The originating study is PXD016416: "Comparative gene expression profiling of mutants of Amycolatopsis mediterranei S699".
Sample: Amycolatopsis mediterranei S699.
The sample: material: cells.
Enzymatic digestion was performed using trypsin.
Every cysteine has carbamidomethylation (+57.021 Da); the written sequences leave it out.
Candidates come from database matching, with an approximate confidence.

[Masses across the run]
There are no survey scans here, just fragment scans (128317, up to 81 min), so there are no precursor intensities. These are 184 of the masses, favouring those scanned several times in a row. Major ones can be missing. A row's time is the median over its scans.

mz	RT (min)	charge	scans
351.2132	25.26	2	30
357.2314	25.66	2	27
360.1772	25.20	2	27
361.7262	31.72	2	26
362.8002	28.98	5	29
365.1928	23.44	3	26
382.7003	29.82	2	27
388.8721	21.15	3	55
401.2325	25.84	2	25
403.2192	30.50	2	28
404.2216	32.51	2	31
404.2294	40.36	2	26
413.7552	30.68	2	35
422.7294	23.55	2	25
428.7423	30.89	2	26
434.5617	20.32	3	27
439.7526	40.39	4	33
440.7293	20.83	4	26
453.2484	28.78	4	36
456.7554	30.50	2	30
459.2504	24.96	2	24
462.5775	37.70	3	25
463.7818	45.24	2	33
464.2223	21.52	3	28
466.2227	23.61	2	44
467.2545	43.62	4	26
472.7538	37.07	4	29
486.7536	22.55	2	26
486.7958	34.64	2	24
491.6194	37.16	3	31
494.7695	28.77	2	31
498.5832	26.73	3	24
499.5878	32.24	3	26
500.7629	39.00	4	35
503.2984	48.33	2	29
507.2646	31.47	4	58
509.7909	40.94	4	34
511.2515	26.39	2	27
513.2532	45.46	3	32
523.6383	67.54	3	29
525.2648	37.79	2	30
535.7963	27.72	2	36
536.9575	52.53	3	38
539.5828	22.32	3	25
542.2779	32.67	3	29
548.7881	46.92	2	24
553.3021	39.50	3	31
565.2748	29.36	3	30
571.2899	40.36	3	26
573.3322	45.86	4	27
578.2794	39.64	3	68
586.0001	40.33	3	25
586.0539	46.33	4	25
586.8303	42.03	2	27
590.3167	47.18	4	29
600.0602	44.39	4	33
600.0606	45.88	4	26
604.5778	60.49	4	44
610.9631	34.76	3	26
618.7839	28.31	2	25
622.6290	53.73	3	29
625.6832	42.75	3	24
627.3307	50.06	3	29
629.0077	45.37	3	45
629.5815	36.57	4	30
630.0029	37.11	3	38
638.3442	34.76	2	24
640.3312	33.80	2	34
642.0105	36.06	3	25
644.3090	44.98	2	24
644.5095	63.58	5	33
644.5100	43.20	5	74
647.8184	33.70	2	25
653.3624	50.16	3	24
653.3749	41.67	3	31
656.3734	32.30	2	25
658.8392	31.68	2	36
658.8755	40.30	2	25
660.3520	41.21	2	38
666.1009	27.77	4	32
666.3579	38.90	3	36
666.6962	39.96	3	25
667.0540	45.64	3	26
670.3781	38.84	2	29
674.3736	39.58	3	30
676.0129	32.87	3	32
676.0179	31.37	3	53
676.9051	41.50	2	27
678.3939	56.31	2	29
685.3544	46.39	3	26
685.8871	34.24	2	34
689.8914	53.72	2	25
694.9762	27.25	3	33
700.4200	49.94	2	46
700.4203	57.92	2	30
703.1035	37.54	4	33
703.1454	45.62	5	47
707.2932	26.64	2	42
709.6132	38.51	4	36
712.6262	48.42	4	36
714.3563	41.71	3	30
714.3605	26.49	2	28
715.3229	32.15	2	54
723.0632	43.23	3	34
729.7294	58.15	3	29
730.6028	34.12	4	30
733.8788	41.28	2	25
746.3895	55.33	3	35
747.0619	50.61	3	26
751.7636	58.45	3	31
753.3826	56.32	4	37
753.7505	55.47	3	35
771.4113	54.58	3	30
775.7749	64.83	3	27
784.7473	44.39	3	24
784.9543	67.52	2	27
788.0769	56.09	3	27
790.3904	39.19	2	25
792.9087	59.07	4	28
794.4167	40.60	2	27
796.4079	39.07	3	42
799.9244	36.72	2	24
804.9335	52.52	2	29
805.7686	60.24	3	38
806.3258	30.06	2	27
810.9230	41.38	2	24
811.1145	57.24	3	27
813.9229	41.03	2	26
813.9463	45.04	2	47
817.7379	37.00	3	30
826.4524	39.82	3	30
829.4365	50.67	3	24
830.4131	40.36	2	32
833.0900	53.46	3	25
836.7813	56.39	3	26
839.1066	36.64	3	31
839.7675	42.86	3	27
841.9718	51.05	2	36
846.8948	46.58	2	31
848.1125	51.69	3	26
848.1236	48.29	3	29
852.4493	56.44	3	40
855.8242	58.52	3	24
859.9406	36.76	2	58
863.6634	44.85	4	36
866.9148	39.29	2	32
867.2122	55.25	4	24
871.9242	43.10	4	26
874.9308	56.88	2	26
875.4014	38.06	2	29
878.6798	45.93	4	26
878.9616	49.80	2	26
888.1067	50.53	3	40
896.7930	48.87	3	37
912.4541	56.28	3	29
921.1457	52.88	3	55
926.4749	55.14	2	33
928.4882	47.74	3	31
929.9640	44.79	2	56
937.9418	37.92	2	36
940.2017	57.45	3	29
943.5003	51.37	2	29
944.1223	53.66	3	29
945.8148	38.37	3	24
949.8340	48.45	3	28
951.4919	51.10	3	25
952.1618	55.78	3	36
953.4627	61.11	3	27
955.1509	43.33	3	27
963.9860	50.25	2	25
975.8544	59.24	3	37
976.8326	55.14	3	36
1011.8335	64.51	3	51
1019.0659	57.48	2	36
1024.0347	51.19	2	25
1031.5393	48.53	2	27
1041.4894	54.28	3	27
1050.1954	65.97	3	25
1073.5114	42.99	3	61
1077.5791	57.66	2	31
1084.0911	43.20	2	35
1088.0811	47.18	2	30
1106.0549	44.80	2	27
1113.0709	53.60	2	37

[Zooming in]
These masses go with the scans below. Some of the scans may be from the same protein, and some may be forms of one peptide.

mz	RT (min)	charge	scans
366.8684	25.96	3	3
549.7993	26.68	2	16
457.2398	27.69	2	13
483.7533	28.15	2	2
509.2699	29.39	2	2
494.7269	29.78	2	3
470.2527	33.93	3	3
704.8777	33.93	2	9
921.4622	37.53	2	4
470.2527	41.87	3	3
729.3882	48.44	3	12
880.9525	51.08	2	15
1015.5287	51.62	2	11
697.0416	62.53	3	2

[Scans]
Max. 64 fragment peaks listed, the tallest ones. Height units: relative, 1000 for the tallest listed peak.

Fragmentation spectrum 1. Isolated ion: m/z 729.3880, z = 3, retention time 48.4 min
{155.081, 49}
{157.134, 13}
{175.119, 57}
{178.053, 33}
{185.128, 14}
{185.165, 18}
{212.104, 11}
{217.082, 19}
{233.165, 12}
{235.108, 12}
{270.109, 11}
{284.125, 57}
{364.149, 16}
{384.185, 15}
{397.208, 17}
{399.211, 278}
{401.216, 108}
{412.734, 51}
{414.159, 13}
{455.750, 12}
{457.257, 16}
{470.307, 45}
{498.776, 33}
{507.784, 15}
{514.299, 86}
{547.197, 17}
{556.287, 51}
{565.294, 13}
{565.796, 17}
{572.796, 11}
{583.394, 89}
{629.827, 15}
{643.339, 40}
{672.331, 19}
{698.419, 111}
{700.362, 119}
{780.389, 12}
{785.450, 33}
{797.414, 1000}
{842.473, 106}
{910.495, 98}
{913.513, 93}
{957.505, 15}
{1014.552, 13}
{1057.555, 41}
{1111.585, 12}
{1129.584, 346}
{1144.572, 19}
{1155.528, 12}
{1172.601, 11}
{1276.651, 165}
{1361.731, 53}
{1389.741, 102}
Assignments: 175.119 [y1+], 401.216 [y3+], 514.299 [y4+], 643.339 [y5+], 700.362 [y6+], 797.414 [y7+], 399.211 [y7++], 910.495 [y8+], 455.750 [y8++], 1057.555 [y9+], 1172.601 [y10+], 470.307 [b4+], 583.394 [b5+], 698.419 [b6+], 785.450 [b7+], 842.473 [b8+], 913.513 [b9+], 457.257 [b9++], 1014.552 [b10+], 507.784 [b10++], 1129.584 [b11+], 565.294 [b11++], 1276.651 [b12+], 1389.741 [b13+], 384.185 [y3-NH3+], 780.389 [y7-NH3+], 412.734 [b8-H2O++], 498.776 [b10-H2O++], 1111.585 [b11-H2O+], 556.287 [b11-H2O++], 629.827 [b12-H2O++], 155.081 [int. PG], 217.082 [int. TD], 284.125 [int. PGE], 364.149 [int. TDF], 397.208 [int. LPGE], 565.796 [b11++ isotope]
Sequences that fit:
1. RVTIIDSGATDFLPGELPER [0.99]
From: DNA-directed RNA polymerase subunit beta' (rpoC, A0A9R0U633)

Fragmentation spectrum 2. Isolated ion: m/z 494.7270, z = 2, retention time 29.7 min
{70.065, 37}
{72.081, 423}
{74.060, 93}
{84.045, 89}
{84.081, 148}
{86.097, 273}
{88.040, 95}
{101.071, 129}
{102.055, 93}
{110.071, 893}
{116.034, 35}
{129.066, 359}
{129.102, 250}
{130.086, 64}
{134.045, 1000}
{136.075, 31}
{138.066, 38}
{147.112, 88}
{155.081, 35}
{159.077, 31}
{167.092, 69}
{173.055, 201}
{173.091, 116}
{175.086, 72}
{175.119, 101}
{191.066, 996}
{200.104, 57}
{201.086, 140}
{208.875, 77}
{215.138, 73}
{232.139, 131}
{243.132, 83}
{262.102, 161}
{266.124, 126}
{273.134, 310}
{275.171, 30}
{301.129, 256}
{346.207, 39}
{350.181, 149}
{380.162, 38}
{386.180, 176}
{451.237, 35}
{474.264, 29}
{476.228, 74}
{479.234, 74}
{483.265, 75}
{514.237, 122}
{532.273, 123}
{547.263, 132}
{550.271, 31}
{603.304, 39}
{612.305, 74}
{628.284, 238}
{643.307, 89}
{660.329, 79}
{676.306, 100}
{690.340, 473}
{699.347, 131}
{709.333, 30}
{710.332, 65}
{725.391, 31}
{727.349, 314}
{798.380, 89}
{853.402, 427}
Assignments: 134.045 [y1+], 191.066 [y2+], 262.102 [y3+], 386.180 [b3+], 514.237 [b4+], 628.284 [b6+], 727.349 [b7+], 798.380 [b8+], 116.034 [y1-H2O+], 173.055 [y2-H2O+], 709.333 [b7-H2O+], 710.332 [b7-NH3+], 74.060 [a1+], 129.066 [int. AG], 266.124 [int. HQ], 72.081 [imm(V)], 84.045 [imm(Q-NH3)], 88.040 [imm(D)], 101.071 [imm(Q)], 110.071 [imm(H)]
Sequences that fit:
1. TFHQGGVAGD [0.99]
From: DNA-directed RNA polymerase subunit beta' (rpoC, A0A9R0U633)

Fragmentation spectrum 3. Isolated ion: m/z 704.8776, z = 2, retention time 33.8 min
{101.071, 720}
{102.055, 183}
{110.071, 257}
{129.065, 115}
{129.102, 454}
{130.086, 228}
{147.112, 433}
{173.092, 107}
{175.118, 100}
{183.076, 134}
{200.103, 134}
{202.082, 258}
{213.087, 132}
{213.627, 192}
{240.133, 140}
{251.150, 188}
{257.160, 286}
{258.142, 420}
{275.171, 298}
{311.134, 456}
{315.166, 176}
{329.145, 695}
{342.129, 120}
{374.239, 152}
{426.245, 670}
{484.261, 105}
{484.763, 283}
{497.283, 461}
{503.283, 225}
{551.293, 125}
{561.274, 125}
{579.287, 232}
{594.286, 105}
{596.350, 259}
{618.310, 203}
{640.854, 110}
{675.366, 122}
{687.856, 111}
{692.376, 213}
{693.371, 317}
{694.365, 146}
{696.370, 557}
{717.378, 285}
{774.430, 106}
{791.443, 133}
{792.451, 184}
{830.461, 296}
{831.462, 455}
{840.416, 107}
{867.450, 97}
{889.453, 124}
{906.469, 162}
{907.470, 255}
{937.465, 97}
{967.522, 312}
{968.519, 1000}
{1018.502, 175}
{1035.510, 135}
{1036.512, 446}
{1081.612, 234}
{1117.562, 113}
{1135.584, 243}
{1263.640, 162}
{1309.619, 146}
Assignments: 147.112 [y1+], 275.171 [y2+], 374.239 [y3+], 503.283 [y4+], 618.310 [y5+], 717.378 [y6+], 830.461 [y7+], 967.522 [y8+], 484.261 [y8++], 329.145 [b3+], 579.287 [b5+], 692.376 [b6+], 791.443 [b7+], 906.469 [b8+], 1035.510 [b9+], 129.102 [y1-H2O+], 130.086 [y1-NH3+], 257.160 [y2-H2O+], 258.142 [y2-NH3+], 183.076 [b2-H2O+], 311.134 [b3-H2O+], 561.274 [b5-H2O+], 1117.562 [b10-NH3+], 102.055 [a1+], 173.092 [a2+], 551.293 [a5+], 200.103 [int. AQ], 251.150 [int. IH], 101.071 [imm(Q)], 110.071 [imm(H)]
Sequences that fit:
1. EAQIHLVDEVQK [0.99]
From: DNA-directed RNA polymerase subunit beta' (rpoC, A0A9R0U633)

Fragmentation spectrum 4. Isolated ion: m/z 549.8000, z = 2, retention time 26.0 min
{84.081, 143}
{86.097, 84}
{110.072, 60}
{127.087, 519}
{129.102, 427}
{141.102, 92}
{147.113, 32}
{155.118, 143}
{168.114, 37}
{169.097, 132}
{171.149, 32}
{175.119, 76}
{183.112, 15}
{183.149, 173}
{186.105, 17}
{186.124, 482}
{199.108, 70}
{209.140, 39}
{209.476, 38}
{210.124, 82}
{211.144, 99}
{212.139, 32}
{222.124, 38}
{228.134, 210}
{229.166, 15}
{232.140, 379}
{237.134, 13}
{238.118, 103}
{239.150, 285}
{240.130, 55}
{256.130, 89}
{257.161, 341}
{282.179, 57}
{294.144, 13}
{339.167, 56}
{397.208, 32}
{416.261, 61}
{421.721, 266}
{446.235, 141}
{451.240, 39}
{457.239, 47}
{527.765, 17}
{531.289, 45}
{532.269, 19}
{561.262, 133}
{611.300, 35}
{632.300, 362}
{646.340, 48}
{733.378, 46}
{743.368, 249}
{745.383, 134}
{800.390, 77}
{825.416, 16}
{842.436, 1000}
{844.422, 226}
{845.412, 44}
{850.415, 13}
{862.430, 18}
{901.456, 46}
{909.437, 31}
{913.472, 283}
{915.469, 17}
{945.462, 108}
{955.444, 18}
Assignments: 175.119 [y1+], 232.140 [y2+], 446.235 [y4+], 561.262 [y5+], 632.300 [y6+], 745.383 [y7+], 842.436 [y8+], 421.721 [y8++], 913.472 [y9+], 457.239 [y9++], 186.124 [b2+], 257.161 [b3+], 825.416 [y8-NH3+], 168.114 [b2-H2O+], 169.097 [b2-NH3+], 239.150 [b3-H2O+], 229.166 [a3+], 183.149 [int. PI-CO], 211.144 [int. PI], 282.179 [int. API], 397.208 [int. PIAD], 611.300 [int. PIADVD], 84.081 [imm(K-NH3)], 86.097 [imm(L/I)]
Sequences that fit:
1. GKAPIADVDGR [0.99]
From: DNA-directed RNA polymerase subunit beta' (rpoC, A0A9R0U633)

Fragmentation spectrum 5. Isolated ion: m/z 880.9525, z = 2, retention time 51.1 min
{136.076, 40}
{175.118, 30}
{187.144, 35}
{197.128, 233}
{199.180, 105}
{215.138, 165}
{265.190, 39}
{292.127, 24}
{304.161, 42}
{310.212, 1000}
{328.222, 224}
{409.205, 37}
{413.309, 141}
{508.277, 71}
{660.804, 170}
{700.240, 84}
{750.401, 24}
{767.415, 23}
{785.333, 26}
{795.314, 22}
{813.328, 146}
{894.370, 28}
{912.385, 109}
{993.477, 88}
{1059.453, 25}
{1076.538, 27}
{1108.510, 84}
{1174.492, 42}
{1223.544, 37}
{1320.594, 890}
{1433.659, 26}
Assignments: 409.205 [y3+], 508.277 [y4+], 750.401 [y6+], 993.477 [y9+], 1108.510 [y10+], 1223.544 [y11+], 1320.594 [y12+], 660.804 [y12++], 1433.659 [y13+], 215.138 [b2+], 328.222 [b3+], 197.128 [b2-H2O+], 310.212 [b3-H2O+], 187.144 [a2+]
Sequences that fit:
1. ITLIPDDGGEEIVFDK [0.99]
From: DNA-directed RNA polymerase subunit beta' (rpoC, A0A9R0U633)

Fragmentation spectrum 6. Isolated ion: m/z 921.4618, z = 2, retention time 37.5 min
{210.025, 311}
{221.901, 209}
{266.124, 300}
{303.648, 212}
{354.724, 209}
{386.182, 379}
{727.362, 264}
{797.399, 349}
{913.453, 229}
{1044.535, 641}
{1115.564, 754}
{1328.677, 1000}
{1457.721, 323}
Relative to scan 2, the neutral mass is about 853.47 Da heavier. Recurring here: that scan's b3+ and b7+. Shifted by that mass: that scan's y2+ to 1044.535 (y10+ here), y3+ to 1115.564 (y11+ here).
Assignments: 1044.535 [y10+], 1115.564 [y11+], 1328.677 [y14+], 797.399 [y16++], 386.182 [b3+], 727.362 [b7+], 266.124 [int. HQ]
Sequences that fit:
1. TFHQGGVAGDDITTGLPR [0.90]
From: DNA-directed RNA polymerase subunit beta' (rpoC, A0A9R0U633)

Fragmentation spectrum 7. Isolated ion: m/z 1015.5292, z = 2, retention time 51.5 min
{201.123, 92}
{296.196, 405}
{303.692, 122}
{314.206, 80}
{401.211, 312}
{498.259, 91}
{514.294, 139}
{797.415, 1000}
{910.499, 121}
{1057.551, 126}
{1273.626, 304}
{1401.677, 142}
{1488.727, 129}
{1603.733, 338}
Compared with scan 1, the neutral mass is about 156.10 Da lighter. Shared peaks include scan 1's y3+, y4+, y7+, y8+ and y9+. Moved by the same mass: scan 1's b4+ to 314.206 (b3+ here).
Assignments: 401.211 [y3+], 514.294 [y4+], 797.415 [y7+], 910.499 [y8+], 1057.551 [y9+], 1273.626 [y11+], 1401.677 [y13+], 1488.727 [y14+], 1603.733 [y15+], 201.123 [b2+], 314.206 [b3+], 296.196 [b3-H2O+]
Sequences that fit:
1. VTIIDSGATDFLPGELPER [0.99]
From: DNA-directed RNA polymerase subunit beta' (rpoC, A0A9R0U633)

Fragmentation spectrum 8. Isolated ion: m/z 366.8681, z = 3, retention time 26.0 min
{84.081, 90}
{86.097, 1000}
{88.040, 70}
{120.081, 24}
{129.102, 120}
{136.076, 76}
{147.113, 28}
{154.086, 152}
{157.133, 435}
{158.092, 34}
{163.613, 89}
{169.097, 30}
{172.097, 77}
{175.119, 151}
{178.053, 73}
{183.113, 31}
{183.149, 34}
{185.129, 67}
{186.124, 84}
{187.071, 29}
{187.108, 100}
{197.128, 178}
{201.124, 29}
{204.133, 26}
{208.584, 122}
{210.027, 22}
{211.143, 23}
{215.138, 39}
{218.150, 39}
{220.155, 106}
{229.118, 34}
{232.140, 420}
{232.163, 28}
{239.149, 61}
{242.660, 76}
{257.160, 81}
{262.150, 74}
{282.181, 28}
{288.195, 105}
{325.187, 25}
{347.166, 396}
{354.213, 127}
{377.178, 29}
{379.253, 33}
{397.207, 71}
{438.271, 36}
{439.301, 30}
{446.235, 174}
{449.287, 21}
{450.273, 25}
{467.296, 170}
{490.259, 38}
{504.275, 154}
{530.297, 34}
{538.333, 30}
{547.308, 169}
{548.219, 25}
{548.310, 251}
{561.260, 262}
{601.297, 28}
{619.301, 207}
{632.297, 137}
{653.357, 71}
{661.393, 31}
The same neutral mass as scan 4, in a different charge state and at about the same time. Shared peaks include that scan's b2+, b3+, y1+, y2+, y4+, y5+ and y6+.
Assignments: 175.119 [y1+], 232.140 [y2+], 347.166 [y3+], 446.235 [y4+], 561.260 [y5+], 632.297 [y6+], 186.124 [b2+], 257.160 [b3+], 354.213 [b4+], 467.296 [b5+], 538.333 [b6+], 653.357 [b7+], 158.092 [y1-NH3+], 169.097 [b2-NH3+], 239.149 [b3-H2O+], 449.287 [b5-H2O+], 450.273 [b5-NH3+], 439.301 [a5+], 157.133 [int. IA-CO], 183.149 [int. PI-CO], 185.129 [int. IA], 187.071 [int. AD], 211.143 [int. PI], 282.181 [int. API], 397.207 [int. PIAD], 84.081 [imm(K-NH3)], 86.097 [imm(L/I)], 88.040 [imm(D)]
Sequences that fit:
1. GKAPIADVDGR [0.99]
From: DNA-directed RNA polymerase subunit beta' (rpoC, A0A9R0U633)

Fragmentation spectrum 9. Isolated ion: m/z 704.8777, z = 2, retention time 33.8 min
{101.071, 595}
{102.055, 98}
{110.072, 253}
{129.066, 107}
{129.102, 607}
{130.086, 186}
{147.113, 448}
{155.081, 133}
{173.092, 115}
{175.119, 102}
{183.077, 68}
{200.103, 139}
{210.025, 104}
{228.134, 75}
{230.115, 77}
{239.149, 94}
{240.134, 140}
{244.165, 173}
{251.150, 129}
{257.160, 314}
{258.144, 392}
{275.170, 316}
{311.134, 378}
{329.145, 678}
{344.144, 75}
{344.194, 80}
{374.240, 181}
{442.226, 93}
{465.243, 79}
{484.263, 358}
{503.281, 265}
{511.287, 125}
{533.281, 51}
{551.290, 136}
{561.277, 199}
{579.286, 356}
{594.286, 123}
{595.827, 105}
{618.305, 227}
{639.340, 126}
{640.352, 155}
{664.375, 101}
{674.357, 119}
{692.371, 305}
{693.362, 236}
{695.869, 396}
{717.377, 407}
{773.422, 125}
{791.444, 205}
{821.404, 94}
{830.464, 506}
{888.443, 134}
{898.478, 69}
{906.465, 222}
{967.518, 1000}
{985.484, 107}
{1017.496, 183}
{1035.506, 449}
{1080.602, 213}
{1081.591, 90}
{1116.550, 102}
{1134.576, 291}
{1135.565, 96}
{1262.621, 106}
The same precursor as scan 3 and at about the same time. Shared peaks include that scan's y2+, y3+, y4+, y5+, y6+, y7+, y8+ and y8++.
Assignments: 147.113 [y1+], 275.170 [y2+], 374.240 [y3+], 503.281 [y4+], 618.305 [y5+], 717.377 [y6+], 830.464 [y7+], 967.518 [y8+], 484.263 [y8++], 1080.602 [y9+], 640.352 [y11++], 329.145 [b3+], 442.226 [b4+], 579.286 [b5+], 692.371 [b6+], 791.444 [b7+], 906.465 [b8+], 1035.506 [b9+], 1134.576 [b10+], 129.102 [y1-H2O+], 130.086 [y1-NH3+], 257.160 [y2-H2O+], 258.144 [y2-NH3+], 595.827 [y10-H2O++], 183.077 [b2-H2O+], 311.134 [b3-H2O+], 561.277 [b5-H2O+], 674.357 [b6-H2O+], 773.422 [b7-H2O+], 1017.496 [b9-H2O+], 102.055 [a1+], 173.092 [a2+], 551.290 [a5+], 664.375 [a6+], 695.869 [precursor-H2O++], 200.103 [int. AQ], 228.134 [int. VQ], 251.150 [int. IH], 344.144 [int. VDE], 465.243 [int. HLVD], 101.071 [imm(Q)], 110.072 [imm(H)]
Sequences that fit:
1. EAQIHLVDEVQK [0.99]
From: DNA-directed RNA polymerase subunit beta' (rpoC, A0A9R0U633)

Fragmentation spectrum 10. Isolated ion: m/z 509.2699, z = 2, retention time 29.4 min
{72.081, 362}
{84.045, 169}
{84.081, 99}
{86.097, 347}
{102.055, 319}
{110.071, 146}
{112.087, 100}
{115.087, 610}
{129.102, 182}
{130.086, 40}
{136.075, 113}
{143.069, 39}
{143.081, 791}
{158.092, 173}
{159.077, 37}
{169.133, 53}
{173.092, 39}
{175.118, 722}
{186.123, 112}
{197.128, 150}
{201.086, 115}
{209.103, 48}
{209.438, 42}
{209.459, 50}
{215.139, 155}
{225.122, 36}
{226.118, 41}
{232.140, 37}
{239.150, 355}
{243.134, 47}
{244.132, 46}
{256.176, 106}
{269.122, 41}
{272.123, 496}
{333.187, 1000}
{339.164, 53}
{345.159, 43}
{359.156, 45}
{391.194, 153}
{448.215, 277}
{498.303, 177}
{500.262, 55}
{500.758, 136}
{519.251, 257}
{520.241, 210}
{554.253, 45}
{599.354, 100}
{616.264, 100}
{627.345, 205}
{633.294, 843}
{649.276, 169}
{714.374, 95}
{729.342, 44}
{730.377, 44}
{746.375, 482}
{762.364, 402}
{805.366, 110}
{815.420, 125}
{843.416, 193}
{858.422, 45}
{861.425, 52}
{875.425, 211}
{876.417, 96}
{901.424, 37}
Assignments: 175.118 [y1+], 391.194 [y3+], 520.241 [y4+], 649.276 [y5+], 762.364 [y6+], 256.176 [b2+], 498.303 [b4+], 627.345 [b5+], 714.374 [b6+], 843.416 [b7+], 158.092 [y1-NH3+], 901.424 [y7-NH3+], 239.150 [b2-NH3+], 599.354 [a5+], 815.420 [a7+], 500.262 [precursor-H2O++], 500.758 [precursor-NH3++], 72.081 [imm(V)], 84.045 [imm(E-H2O)], 86.097 [imm(L/I)], 102.055 [imm(E)], 112.087 [imm(R-NH3)]
Sequences that fit:
1. VRIEESER [0.99]
From: DNA-directed RNA polymerase subunit beta' (rpoC, A0A9R0U633)

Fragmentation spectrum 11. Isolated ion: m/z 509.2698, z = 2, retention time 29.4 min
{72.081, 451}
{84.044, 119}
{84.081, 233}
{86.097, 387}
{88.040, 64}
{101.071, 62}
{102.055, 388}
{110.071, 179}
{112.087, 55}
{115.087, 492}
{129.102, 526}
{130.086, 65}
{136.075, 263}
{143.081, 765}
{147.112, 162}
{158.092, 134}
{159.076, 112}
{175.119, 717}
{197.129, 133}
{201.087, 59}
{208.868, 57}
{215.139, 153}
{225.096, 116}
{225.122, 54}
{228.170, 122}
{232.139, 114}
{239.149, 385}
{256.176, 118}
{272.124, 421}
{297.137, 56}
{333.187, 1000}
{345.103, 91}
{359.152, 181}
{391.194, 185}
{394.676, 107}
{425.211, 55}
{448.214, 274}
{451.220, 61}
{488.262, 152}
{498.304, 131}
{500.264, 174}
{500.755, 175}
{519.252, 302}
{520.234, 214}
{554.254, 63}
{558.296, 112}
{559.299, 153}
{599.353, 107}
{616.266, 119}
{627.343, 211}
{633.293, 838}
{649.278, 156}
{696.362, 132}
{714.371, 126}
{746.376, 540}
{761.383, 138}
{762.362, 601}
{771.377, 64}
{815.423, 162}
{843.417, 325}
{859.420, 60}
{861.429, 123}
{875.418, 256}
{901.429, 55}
The same precursor as scan 10 and at about the same time. Shared peaks include that scan's b5+, b6+, b7+, y1+, y3+, y4+, y5+ and y6+.
Assignments: 175.119 [y1+], 391.194 [y3+], 520.234 [y4+], 649.278 [y5+], 762.362 [y6+], 256.176 [b2+], 498.304 [b4+], 627.343 [b5+], 714.371 [b6+], 843.417 [b7+], 158.092 [y1-NH3+], 901.429 [y7-NH3+], 451.220 [y7-NH3++], 239.149 [b2-NH3+], 696.362 [b6-H2O+], 599.353 [a5+], 815.423 [a7+], 500.264 [precursor-H2O++], 500.755 [precursor-NH3++], 72.081 [imm(V)], 84.044 [imm(E-H2O)], 86.097 [imm(L/I)], 102.055 [imm(E)], 112.087 [imm(R-NH3)]
Sequences that fit:
1. VRIEESER [0.99]
From: DNA-directed RNA polymerase subunit beta' (rpoC, A0A9R0U633)

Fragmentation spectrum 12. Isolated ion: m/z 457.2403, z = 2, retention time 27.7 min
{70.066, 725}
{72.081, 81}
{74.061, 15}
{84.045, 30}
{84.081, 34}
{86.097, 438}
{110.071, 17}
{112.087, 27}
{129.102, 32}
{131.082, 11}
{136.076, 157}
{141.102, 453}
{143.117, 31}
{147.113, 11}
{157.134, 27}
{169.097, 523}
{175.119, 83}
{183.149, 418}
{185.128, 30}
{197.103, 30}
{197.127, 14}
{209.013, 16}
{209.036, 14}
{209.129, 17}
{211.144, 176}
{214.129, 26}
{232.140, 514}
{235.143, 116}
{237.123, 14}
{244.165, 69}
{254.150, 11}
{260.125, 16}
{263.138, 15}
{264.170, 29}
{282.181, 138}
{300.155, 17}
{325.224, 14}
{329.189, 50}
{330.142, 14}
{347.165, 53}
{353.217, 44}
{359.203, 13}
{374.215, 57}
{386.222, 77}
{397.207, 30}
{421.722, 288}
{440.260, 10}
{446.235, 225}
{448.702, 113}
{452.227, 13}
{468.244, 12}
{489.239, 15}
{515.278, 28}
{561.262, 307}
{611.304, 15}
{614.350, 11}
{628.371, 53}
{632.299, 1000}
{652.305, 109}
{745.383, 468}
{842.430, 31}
Compared with scan 8, the neutral mass is about 185.12 Da lighter. The peaks in common include that scan's y1+, y2+, y3+, y4+, y5+ and y6+. Shifted by that mass: that scan's b4+ to 169.097 (b2+ here), b5+ to 282.181 (b3+ here), b6+ to 353.217 (b4+ here), b7+ to 468.244 (b5+ here).
Assignments: 175.119 [y1+], 232.140 [y2+], 347.165 [y3+], 446.235 [y4+], 561.262 [y5+], 632.299 [y6+], 745.383 [y7+], 842.430 [y8+], 421.722 [y8++], 169.097 [b2+], 282.181 [b3+], 353.217 [b4+], 468.244 [b5+], 214.129 [y2-H2O+], 330.142 [y3-NH3+], 264.170 [b3-H2O+], 141.102 [a2+], 325.224 [a4+], 157.134 [int. IA-CO], 183.149 [int. PI-CO], 185.128 [int. IA], 211.144 [int. PI], 300.155 [int. IAD], 397.207 [int. PIAD], 611.304 [int. PIADVD], 70.066 [imm(P)], 72.081 [imm(V)], 86.097 [imm(L/I)], 112.087 [imm(R-NH3)]
Sequences that fit:
1. APIADVDGR [0.99]
From: DNA-directed RNA polymerase subunit beta' (rpoC, A0A9R0U633)

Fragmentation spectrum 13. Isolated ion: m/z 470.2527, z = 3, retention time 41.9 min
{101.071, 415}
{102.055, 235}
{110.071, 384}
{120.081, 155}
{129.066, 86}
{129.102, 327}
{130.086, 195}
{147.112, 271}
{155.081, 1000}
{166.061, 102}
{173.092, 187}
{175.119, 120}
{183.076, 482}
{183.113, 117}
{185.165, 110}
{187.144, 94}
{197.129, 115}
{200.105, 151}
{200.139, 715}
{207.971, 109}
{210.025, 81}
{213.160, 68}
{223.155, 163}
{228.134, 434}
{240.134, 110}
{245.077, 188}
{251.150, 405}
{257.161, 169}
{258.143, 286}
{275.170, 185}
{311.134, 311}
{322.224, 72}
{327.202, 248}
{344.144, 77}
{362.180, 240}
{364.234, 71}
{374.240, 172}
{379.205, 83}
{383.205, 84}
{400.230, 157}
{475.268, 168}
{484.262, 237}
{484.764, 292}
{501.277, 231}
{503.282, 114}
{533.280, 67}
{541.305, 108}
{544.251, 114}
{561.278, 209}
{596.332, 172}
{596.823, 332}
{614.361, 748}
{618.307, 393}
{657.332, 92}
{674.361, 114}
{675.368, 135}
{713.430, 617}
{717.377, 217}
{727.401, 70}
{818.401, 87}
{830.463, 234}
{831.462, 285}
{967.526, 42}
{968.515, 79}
The same neutral mass as scan 3, in a different charge state, but 8 min later. The peaks in common include scan 3's y2+, y3+, y4+, y5+, y6+, y7+, y8+ and y8++.
Assignments: 147.112 [y1+], 275.170 [y2+], 374.240 [y3+], 503.282 [y4+], 618.307 [y5+], 717.377 [y6+], 830.463 [y7+], 967.526 [y8+], 484.262 [y8++], 129.102 [y1-H2O+], 130.086 [y1-NH3+], 257.161 [y2-H2O+], 258.143 [y2-NH3+], 596.332 [y10-NH3++], 183.076 [b2-H2O+], 311.134 [b3-H2O+], 561.278 [b5-H2O+], 674.361 [b6-H2O+], 102.055 [a1+], 173.092 [a2+], 344.144 [int. VDE], 364.234 [int. IHL], 379.205 [int. QIH], 101.071 [imm(Q)], 110.071 [imm(H)]
Sequences that fit:
1. EAQIHLVDEVQK [0.99]
From: DNA-directed RNA polymerase subunit beta' (rpoC, A0A9R0U633)
Further peaks fit a co-eluting peptide: NLVLTPGAR (2+), giving 175.119 [y1+], 228.134 [b2+], 327.202 [b3+], 400.230 [y4+], 501.277 [y5+], 614.361 [y6+], 713.430 [y7+]

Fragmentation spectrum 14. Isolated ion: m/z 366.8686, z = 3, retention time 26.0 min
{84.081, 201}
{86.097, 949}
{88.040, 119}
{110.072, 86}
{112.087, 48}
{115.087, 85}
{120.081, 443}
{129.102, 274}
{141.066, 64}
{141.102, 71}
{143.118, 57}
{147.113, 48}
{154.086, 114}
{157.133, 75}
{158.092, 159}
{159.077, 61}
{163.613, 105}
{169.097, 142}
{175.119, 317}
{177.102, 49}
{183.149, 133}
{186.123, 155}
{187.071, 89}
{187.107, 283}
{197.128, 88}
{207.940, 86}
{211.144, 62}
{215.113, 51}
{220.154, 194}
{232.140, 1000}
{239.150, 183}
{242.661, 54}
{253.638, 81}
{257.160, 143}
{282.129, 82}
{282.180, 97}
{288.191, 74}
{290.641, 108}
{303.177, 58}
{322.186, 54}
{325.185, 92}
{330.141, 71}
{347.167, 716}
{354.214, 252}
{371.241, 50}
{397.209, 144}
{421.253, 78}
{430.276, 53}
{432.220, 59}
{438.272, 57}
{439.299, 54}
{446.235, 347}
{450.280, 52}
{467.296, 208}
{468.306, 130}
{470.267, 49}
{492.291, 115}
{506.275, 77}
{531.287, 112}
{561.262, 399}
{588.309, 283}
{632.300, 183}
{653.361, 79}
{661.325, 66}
Same neutral mass as scan 4, in a different charge state and at about the same time. Recurring here: that scan's b2+, b3+, y1+, y2+, y4+, y5+ and y6+.
Assignments: 175.119 [y1+], 232.140 [y2+], 347.167 [y3+], 446.235 [y4+], 561.262 [y5+], 632.300 [y6+], 186.123 [b2+], 257.160 [b3+], 354.214 [b4+], 467.296 [b5+], 653.361 [b7+], 158.092 [y1-NH3+], 215.113 [y2-NH3+], 330.141 [y3-NH3+], 169.097 [b2-NH3+], 239.150 [b3-H2O+], 120.081 [b3-H2O++], 439.299 [a5+], 159.077 [int. AD-CO], 183.149 [int. PI-CO], 187.071 [int. AD], 211.144 [int. PI], 282.180 [int. API], 397.209 [int. PIAD], 84.081 [imm(K-NH3)], 86.097 [imm(L/I)], 88.040 [imm(D)], 112.087 [imm(R-NH3)]
Sequences that fit:
1. GKAPIADVDGR [0.99]
From: DNA-directed RNA polymerase subunit beta' (rpoC, A0A9R0U633)

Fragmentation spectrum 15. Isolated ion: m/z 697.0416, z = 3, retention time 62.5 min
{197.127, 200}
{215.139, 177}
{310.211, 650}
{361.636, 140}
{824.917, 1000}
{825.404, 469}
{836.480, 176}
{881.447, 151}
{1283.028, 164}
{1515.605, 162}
Against scan 5, this peptide measures about 328.21 Da heavier. The peaks in common include that scan's b2+. Shifted by that mass, divided by the ion's charge: that scan's y4+ to 836.480 (y7+ here), y12++ to 824.917 (y15++ here).
Assignments: 836.480 [y7+], 824.917 [y15++], 881.447 [y16++], 215.139 [b2+], 197.127 [b2-H2O+], 310.211 [b3-H2O+]
Sequences that fit:
1. ITLIPDDGGEEIVFDKLSK [0.60]
From: DNA-directed RNA polymerase subunit beta' (rpoC, A0A9R0U633), if the peptide is right

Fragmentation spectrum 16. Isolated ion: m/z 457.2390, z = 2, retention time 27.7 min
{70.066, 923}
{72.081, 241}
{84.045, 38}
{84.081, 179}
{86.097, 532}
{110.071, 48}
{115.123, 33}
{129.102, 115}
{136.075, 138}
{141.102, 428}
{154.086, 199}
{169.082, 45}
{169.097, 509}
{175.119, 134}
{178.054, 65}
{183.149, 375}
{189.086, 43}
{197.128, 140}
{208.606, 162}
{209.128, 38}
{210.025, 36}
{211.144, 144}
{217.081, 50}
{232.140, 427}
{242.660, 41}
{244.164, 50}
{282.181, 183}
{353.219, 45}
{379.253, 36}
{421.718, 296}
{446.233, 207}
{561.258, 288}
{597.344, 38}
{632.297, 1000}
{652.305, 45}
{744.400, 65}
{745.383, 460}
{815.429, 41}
Same precursor as scan 12 and at about the same time. Recurring here: that scan's b4+, y1+, y2+, y4+, y5+, y6+, y7+ and y8++.
Assignments: 175.119 [y1+], 232.140 [y2+], 446.233 [y4+], 561.258 [y5+], 632.297 [y6+], 745.383 [y7+], 421.718 [y8++], 169.097 [b2+], 282.181 [b3+], 353.219 [b4+], 141.102 [a2+], 183.149 [int. PI-CO], 211.144 [int. PI], 70.066 [imm(P)], 72.081 [imm(V)], 86.097 [imm(L/I)]
Sequences that fit:
1. APIADVDGR [0.99]
From: DNA-directed RNA polymerase subunit beta' (rpoC, A0A9R0U633)

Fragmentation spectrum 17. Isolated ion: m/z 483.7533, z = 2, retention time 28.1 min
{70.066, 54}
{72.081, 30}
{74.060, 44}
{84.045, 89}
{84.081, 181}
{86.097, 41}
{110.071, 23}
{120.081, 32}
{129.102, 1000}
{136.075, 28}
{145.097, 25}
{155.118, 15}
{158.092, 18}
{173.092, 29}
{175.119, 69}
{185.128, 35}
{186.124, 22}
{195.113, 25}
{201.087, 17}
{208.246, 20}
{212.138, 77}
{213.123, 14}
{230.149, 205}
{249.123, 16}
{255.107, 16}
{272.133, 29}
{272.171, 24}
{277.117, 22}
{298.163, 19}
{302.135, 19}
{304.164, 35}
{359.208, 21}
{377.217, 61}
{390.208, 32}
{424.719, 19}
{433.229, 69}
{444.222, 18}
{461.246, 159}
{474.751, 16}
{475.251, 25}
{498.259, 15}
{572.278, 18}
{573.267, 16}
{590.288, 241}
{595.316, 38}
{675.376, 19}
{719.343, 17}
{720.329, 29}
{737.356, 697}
Assignments: 175.119 [y1+], 390.208 [y3+], 461.246 [y4+], 590.288 [y5+], 737.356 [y6+], 433.229 [y7++], 230.149 [b2+], 377.217 [b3+], 158.092 [y1-NH3+], 272.133 [y2-NH3+], 444.222 [y4-NH3+], 572.278 [y5-H2O+], 719.343 [y6-H2O+], 720.329 [y6-NH3+], 424.719 [y7-NH3++], 212.138 [b2-H2O+], 213.123 [b2-NH3+], 359.208 [b3-H2O+], 74.060 [a1+], 474.751 [precursor-H2O++], 145.097 [int. AT-CO], 173.092 [int. AT], 201.087 [int. EA], 249.123 [int. FE-CO], 277.117 [int. FE], 302.135 [int. EAT], 84.045 [imm(E-H2O)], 84.081 [imm(K-NH3)], 120.081 [imm(F)]
Sequences that fit:
1. TKFEATNR [0.99]
From: DNA-directed RNA polymerase subunit beta' (rpoC, A0A9R0U633)

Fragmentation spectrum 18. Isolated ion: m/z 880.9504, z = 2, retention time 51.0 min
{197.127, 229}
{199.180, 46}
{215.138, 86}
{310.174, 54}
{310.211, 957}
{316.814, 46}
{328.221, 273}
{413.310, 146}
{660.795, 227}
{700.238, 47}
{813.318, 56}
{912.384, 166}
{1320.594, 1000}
The same precursor as scan 5 and at about the same time. Recurring here: that scan's b2+, b3+, y12+ and y12++.
Assignments: 1320.594 [y12+], 660.795 [y12++], 215.138 [b2+], 328.221 [b3+], 197.127 [b2-H2O+], 310.211 [b3-H2O+]
Sequences that fit:
1. ITLIPDDGGEEIVFDK [0.60]
From: DNA-directed RNA polymerase subunit beta' (rpoC, A0A9R0U633), if the peptide is right

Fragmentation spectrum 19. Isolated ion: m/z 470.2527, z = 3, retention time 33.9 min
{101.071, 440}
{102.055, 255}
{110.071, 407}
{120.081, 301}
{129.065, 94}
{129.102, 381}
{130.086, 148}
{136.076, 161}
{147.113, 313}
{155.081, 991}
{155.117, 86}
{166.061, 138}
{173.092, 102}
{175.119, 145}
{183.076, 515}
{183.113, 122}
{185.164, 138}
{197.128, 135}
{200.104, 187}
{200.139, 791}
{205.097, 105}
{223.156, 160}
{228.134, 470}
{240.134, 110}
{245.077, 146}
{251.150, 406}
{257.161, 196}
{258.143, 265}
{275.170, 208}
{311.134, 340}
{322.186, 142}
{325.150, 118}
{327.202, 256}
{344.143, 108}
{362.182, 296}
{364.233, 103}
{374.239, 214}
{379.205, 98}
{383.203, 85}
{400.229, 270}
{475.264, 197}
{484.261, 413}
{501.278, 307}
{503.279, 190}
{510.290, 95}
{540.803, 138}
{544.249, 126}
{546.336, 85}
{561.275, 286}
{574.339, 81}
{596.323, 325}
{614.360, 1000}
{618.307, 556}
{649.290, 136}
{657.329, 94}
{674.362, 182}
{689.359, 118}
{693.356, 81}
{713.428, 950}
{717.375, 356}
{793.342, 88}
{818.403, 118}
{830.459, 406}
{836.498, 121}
Same precursor as scan 13, but 8 min earlier. Recurring here: that scan's y1+, y2+, y3+, y4+, y5+, y6+, y7+ and y8++.
Assignments: 147.113 [y1+], 275.170 [y2+], 374.239 [y3+], 503.279 [y4+], 618.307 [y5+], 717.375 [y6+], 830.459 [y7+], 484.261 [y8++], 540.803 [y9++], 129.102 [y1-H2O+], 130.086 [y1-NH3+], 257.161 [y2-H2O+], 258.143 [y2-NH3+], 596.323 [y10-NH3++], 183.076 [b2-H2O+], 311.134 [b3-H2O+], 561.275 [b5-H2O+], 674.362 [b6-H2O+], 102.055 [a1+], 173.092 [a2+], 344.143 [int. VDE], 364.233 [int. IHL], 379.205 [int. QIH], 101.071 [imm(Q)], 110.071 [imm(H)]
Sequences that fit:
1. EAQIHLVDEVQK [0.99]
From: DNA-directed RNA polymerase subunit beta' (rpoC, A0A9R0U633)
Further peaks fit a co-eluting peptide: NLVLTPGAR (2+), giving 175.119 [y1+], 228.134 [b2+], 327.202 [b3+], 400.229 [y4+], 501.278 [y5+], 614.360 [y6+], 713.428 [y7+]

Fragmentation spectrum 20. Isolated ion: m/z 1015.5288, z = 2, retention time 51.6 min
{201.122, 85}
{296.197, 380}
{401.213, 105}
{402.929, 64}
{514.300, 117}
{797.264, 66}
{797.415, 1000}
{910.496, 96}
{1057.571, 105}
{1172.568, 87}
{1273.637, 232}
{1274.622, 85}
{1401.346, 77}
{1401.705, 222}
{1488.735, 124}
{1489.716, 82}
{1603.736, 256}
The same precursor as scan 7 and at about the same time. The peaks in common include scan 7's y4+, y7+, y8+, y9+, y11+, y13+, y14+ and y15+.
Assignments: 401.213 [y3+], 514.300 [y4+], 797.415 [y7+], 910.496 [y8+], 1057.571 [y9+], 1273.637 [y11+], 1401.705 [y13+], 1488.735 [y14+], 1603.736 [y15+], 201.122 [b2+], 296.197 [b3-H2O+]
Sequences that fit:
1. VTIIDSGATDFLPGELPER [0.99]
From: DNA-directed RNA polymerase subunit beta' (rpoC, A0A9R0U633)

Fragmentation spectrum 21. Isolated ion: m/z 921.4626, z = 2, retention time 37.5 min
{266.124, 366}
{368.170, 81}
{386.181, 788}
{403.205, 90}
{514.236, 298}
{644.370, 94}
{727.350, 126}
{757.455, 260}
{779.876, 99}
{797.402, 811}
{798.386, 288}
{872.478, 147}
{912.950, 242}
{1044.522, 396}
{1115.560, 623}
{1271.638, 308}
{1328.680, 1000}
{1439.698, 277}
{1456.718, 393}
The same precursor as scan 6 and at about the same time. Recurring here: scan 6's b3+, b7+, y10+, y11+, y14+ and y16++.
Assignments: 644.370 [y6+], 757.455 [y7+], 872.478 [y8+], 1044.522 [y10+], 1115.560 [y11+], 1271.638 [y13+], 1328.680 [y14+], 1456.718 [y15+], 797.402 [y16++], 386.181 [b3+], 514.236 [b4+], 727.350 [b7+], 798.386 [b8+], 1439.698 [y15-NH3+], 368.170 [b3-H2O+], 912.950 [precursor-NH3++], 266.124 [int. HQ]
Sequences that fit:
1. TFHQGGVAGDDITTGLPR [0.99]
From: DNA-directed RNA polymerase subunit beta' (rpoC, A0A9R0U633)

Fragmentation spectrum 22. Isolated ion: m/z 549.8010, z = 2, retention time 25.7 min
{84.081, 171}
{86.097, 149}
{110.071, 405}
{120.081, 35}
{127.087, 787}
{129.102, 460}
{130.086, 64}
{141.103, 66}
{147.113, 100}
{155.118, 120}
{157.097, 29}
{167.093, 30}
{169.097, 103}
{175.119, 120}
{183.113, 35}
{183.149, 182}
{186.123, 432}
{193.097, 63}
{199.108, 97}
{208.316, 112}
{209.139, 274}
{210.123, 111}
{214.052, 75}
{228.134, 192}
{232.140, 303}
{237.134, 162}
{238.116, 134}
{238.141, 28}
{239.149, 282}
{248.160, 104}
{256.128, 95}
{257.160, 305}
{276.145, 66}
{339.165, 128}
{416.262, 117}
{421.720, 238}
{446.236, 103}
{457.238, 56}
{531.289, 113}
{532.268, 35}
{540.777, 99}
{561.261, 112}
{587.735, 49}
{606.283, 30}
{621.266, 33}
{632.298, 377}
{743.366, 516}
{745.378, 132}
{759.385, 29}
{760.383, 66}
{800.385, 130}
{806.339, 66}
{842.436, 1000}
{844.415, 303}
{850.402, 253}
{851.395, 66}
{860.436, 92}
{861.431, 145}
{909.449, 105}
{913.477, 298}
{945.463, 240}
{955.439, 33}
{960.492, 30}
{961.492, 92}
The same precursor as scan 4 and at about the same time. Shared peaks include scan 4's y4+, y5+, y6+, y7+, y8+, y8++, y9+ and y9++.
Assignments: 175.119 [y1+], 232.140 [y2+], 446.236 [y4+], 561.261 [y5+], 632.298 [y6+], 745.378 [y7+], 842.436 [y8+], 421.720 [y8++], 913.477 [y9+], 457.238 [y9++], 186.123 [b2+], 257.160 [b3+], 169.097 [b2-NH3+], 239.149 [b3-H2O+], 84.081 [imm(K-NH3)], 86.097 [imm(L/I)]
Sequences that fit:
1. GKAPIADVDGR [0.99]
From: DNA-directed RNA polymerase subunit beta' (rpoC, A0A9R0U633)

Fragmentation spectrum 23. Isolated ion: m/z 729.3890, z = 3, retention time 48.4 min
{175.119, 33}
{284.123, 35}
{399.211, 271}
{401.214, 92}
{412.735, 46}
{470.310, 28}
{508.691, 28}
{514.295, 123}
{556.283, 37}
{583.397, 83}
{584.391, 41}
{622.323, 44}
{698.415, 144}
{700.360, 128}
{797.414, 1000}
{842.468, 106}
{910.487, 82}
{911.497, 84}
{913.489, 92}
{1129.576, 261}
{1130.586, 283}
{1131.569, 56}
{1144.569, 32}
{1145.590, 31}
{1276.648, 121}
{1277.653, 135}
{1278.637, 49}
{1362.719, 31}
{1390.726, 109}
The same precursor as scan 1 and at about the same time. The peaks in common include scan 1's b12+, y1+, y3+, y4+, y6+, y7+, y7++ and y8+.
Assignments: 175.119 [y1+], 401.214 [y3+], 514.295 [y4+], 700.360 [y6+], 797.414 [y7+], 399.211 [y7++], 910.487 [y8+], 470.310 [b4+], 583.397 [b5+], 698.415 [b6+], 842.468 [b8+], 1129.576 [b11+], 1276.648 [b12+], 412.735 [b8-H2O++], 556.283 [b11-H2O++], 284.123 [int. PGE], 911.497 [y8+ isotope], 1130.586 [b11+ isotope], 1277.653 [b12+ isotope]
Sequences that fit:
1. RVTIIDSGATDFLPGELPER [0.99]
From: DNA-directed RNA polymerase subunit beta' (rpoC, A0A9R0U633)

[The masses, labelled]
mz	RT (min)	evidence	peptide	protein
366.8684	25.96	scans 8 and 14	GKAPIADVDGR	rpoC
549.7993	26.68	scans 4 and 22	GKAPIADVDGR	rpoC
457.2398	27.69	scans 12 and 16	APIADVDGR	rpoC
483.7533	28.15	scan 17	TKFEATNR	rpoC
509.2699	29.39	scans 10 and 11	VRIEESER	rpoC
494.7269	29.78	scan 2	TFHQGGVAGD	rpoC
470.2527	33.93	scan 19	EAQIHLVDEVQK	rpoC
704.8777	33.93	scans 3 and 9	EAQIHLVDEVQK	rpoC
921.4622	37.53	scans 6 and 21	TFHQGGVAGDDITTGLPR	rpoC
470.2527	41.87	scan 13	EAQIHLVDEVQK	rpoC
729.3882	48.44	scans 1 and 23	RVTIIDSGATDFLPGELPER	rpoC
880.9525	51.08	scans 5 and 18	ITLIPDDGGEEIVFDK	rpoC
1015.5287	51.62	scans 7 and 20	VTIIDSGATDFLPGELPER	rpoC
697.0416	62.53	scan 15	ITLIPDDGGEEIVFDKLSK (uncertain)	rpoC, if the peptide is right

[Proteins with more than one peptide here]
- Scans 1, 2, 3, 4, 5, 6, 7, 8, 9, 10, 11, 12, 13, 14, 16, 17, 19, 20, 21, 22 and 23: 10 peptides of DNA-directed RNA polymerase subunit beta' (rpoC, A0A9R0U633). These scans cover residues 1003-1020, 1032-1050, 1054-1069, 1114-1125 and 1149-1176 of its 1303 residues. Scans 15 and 18 may belong here too.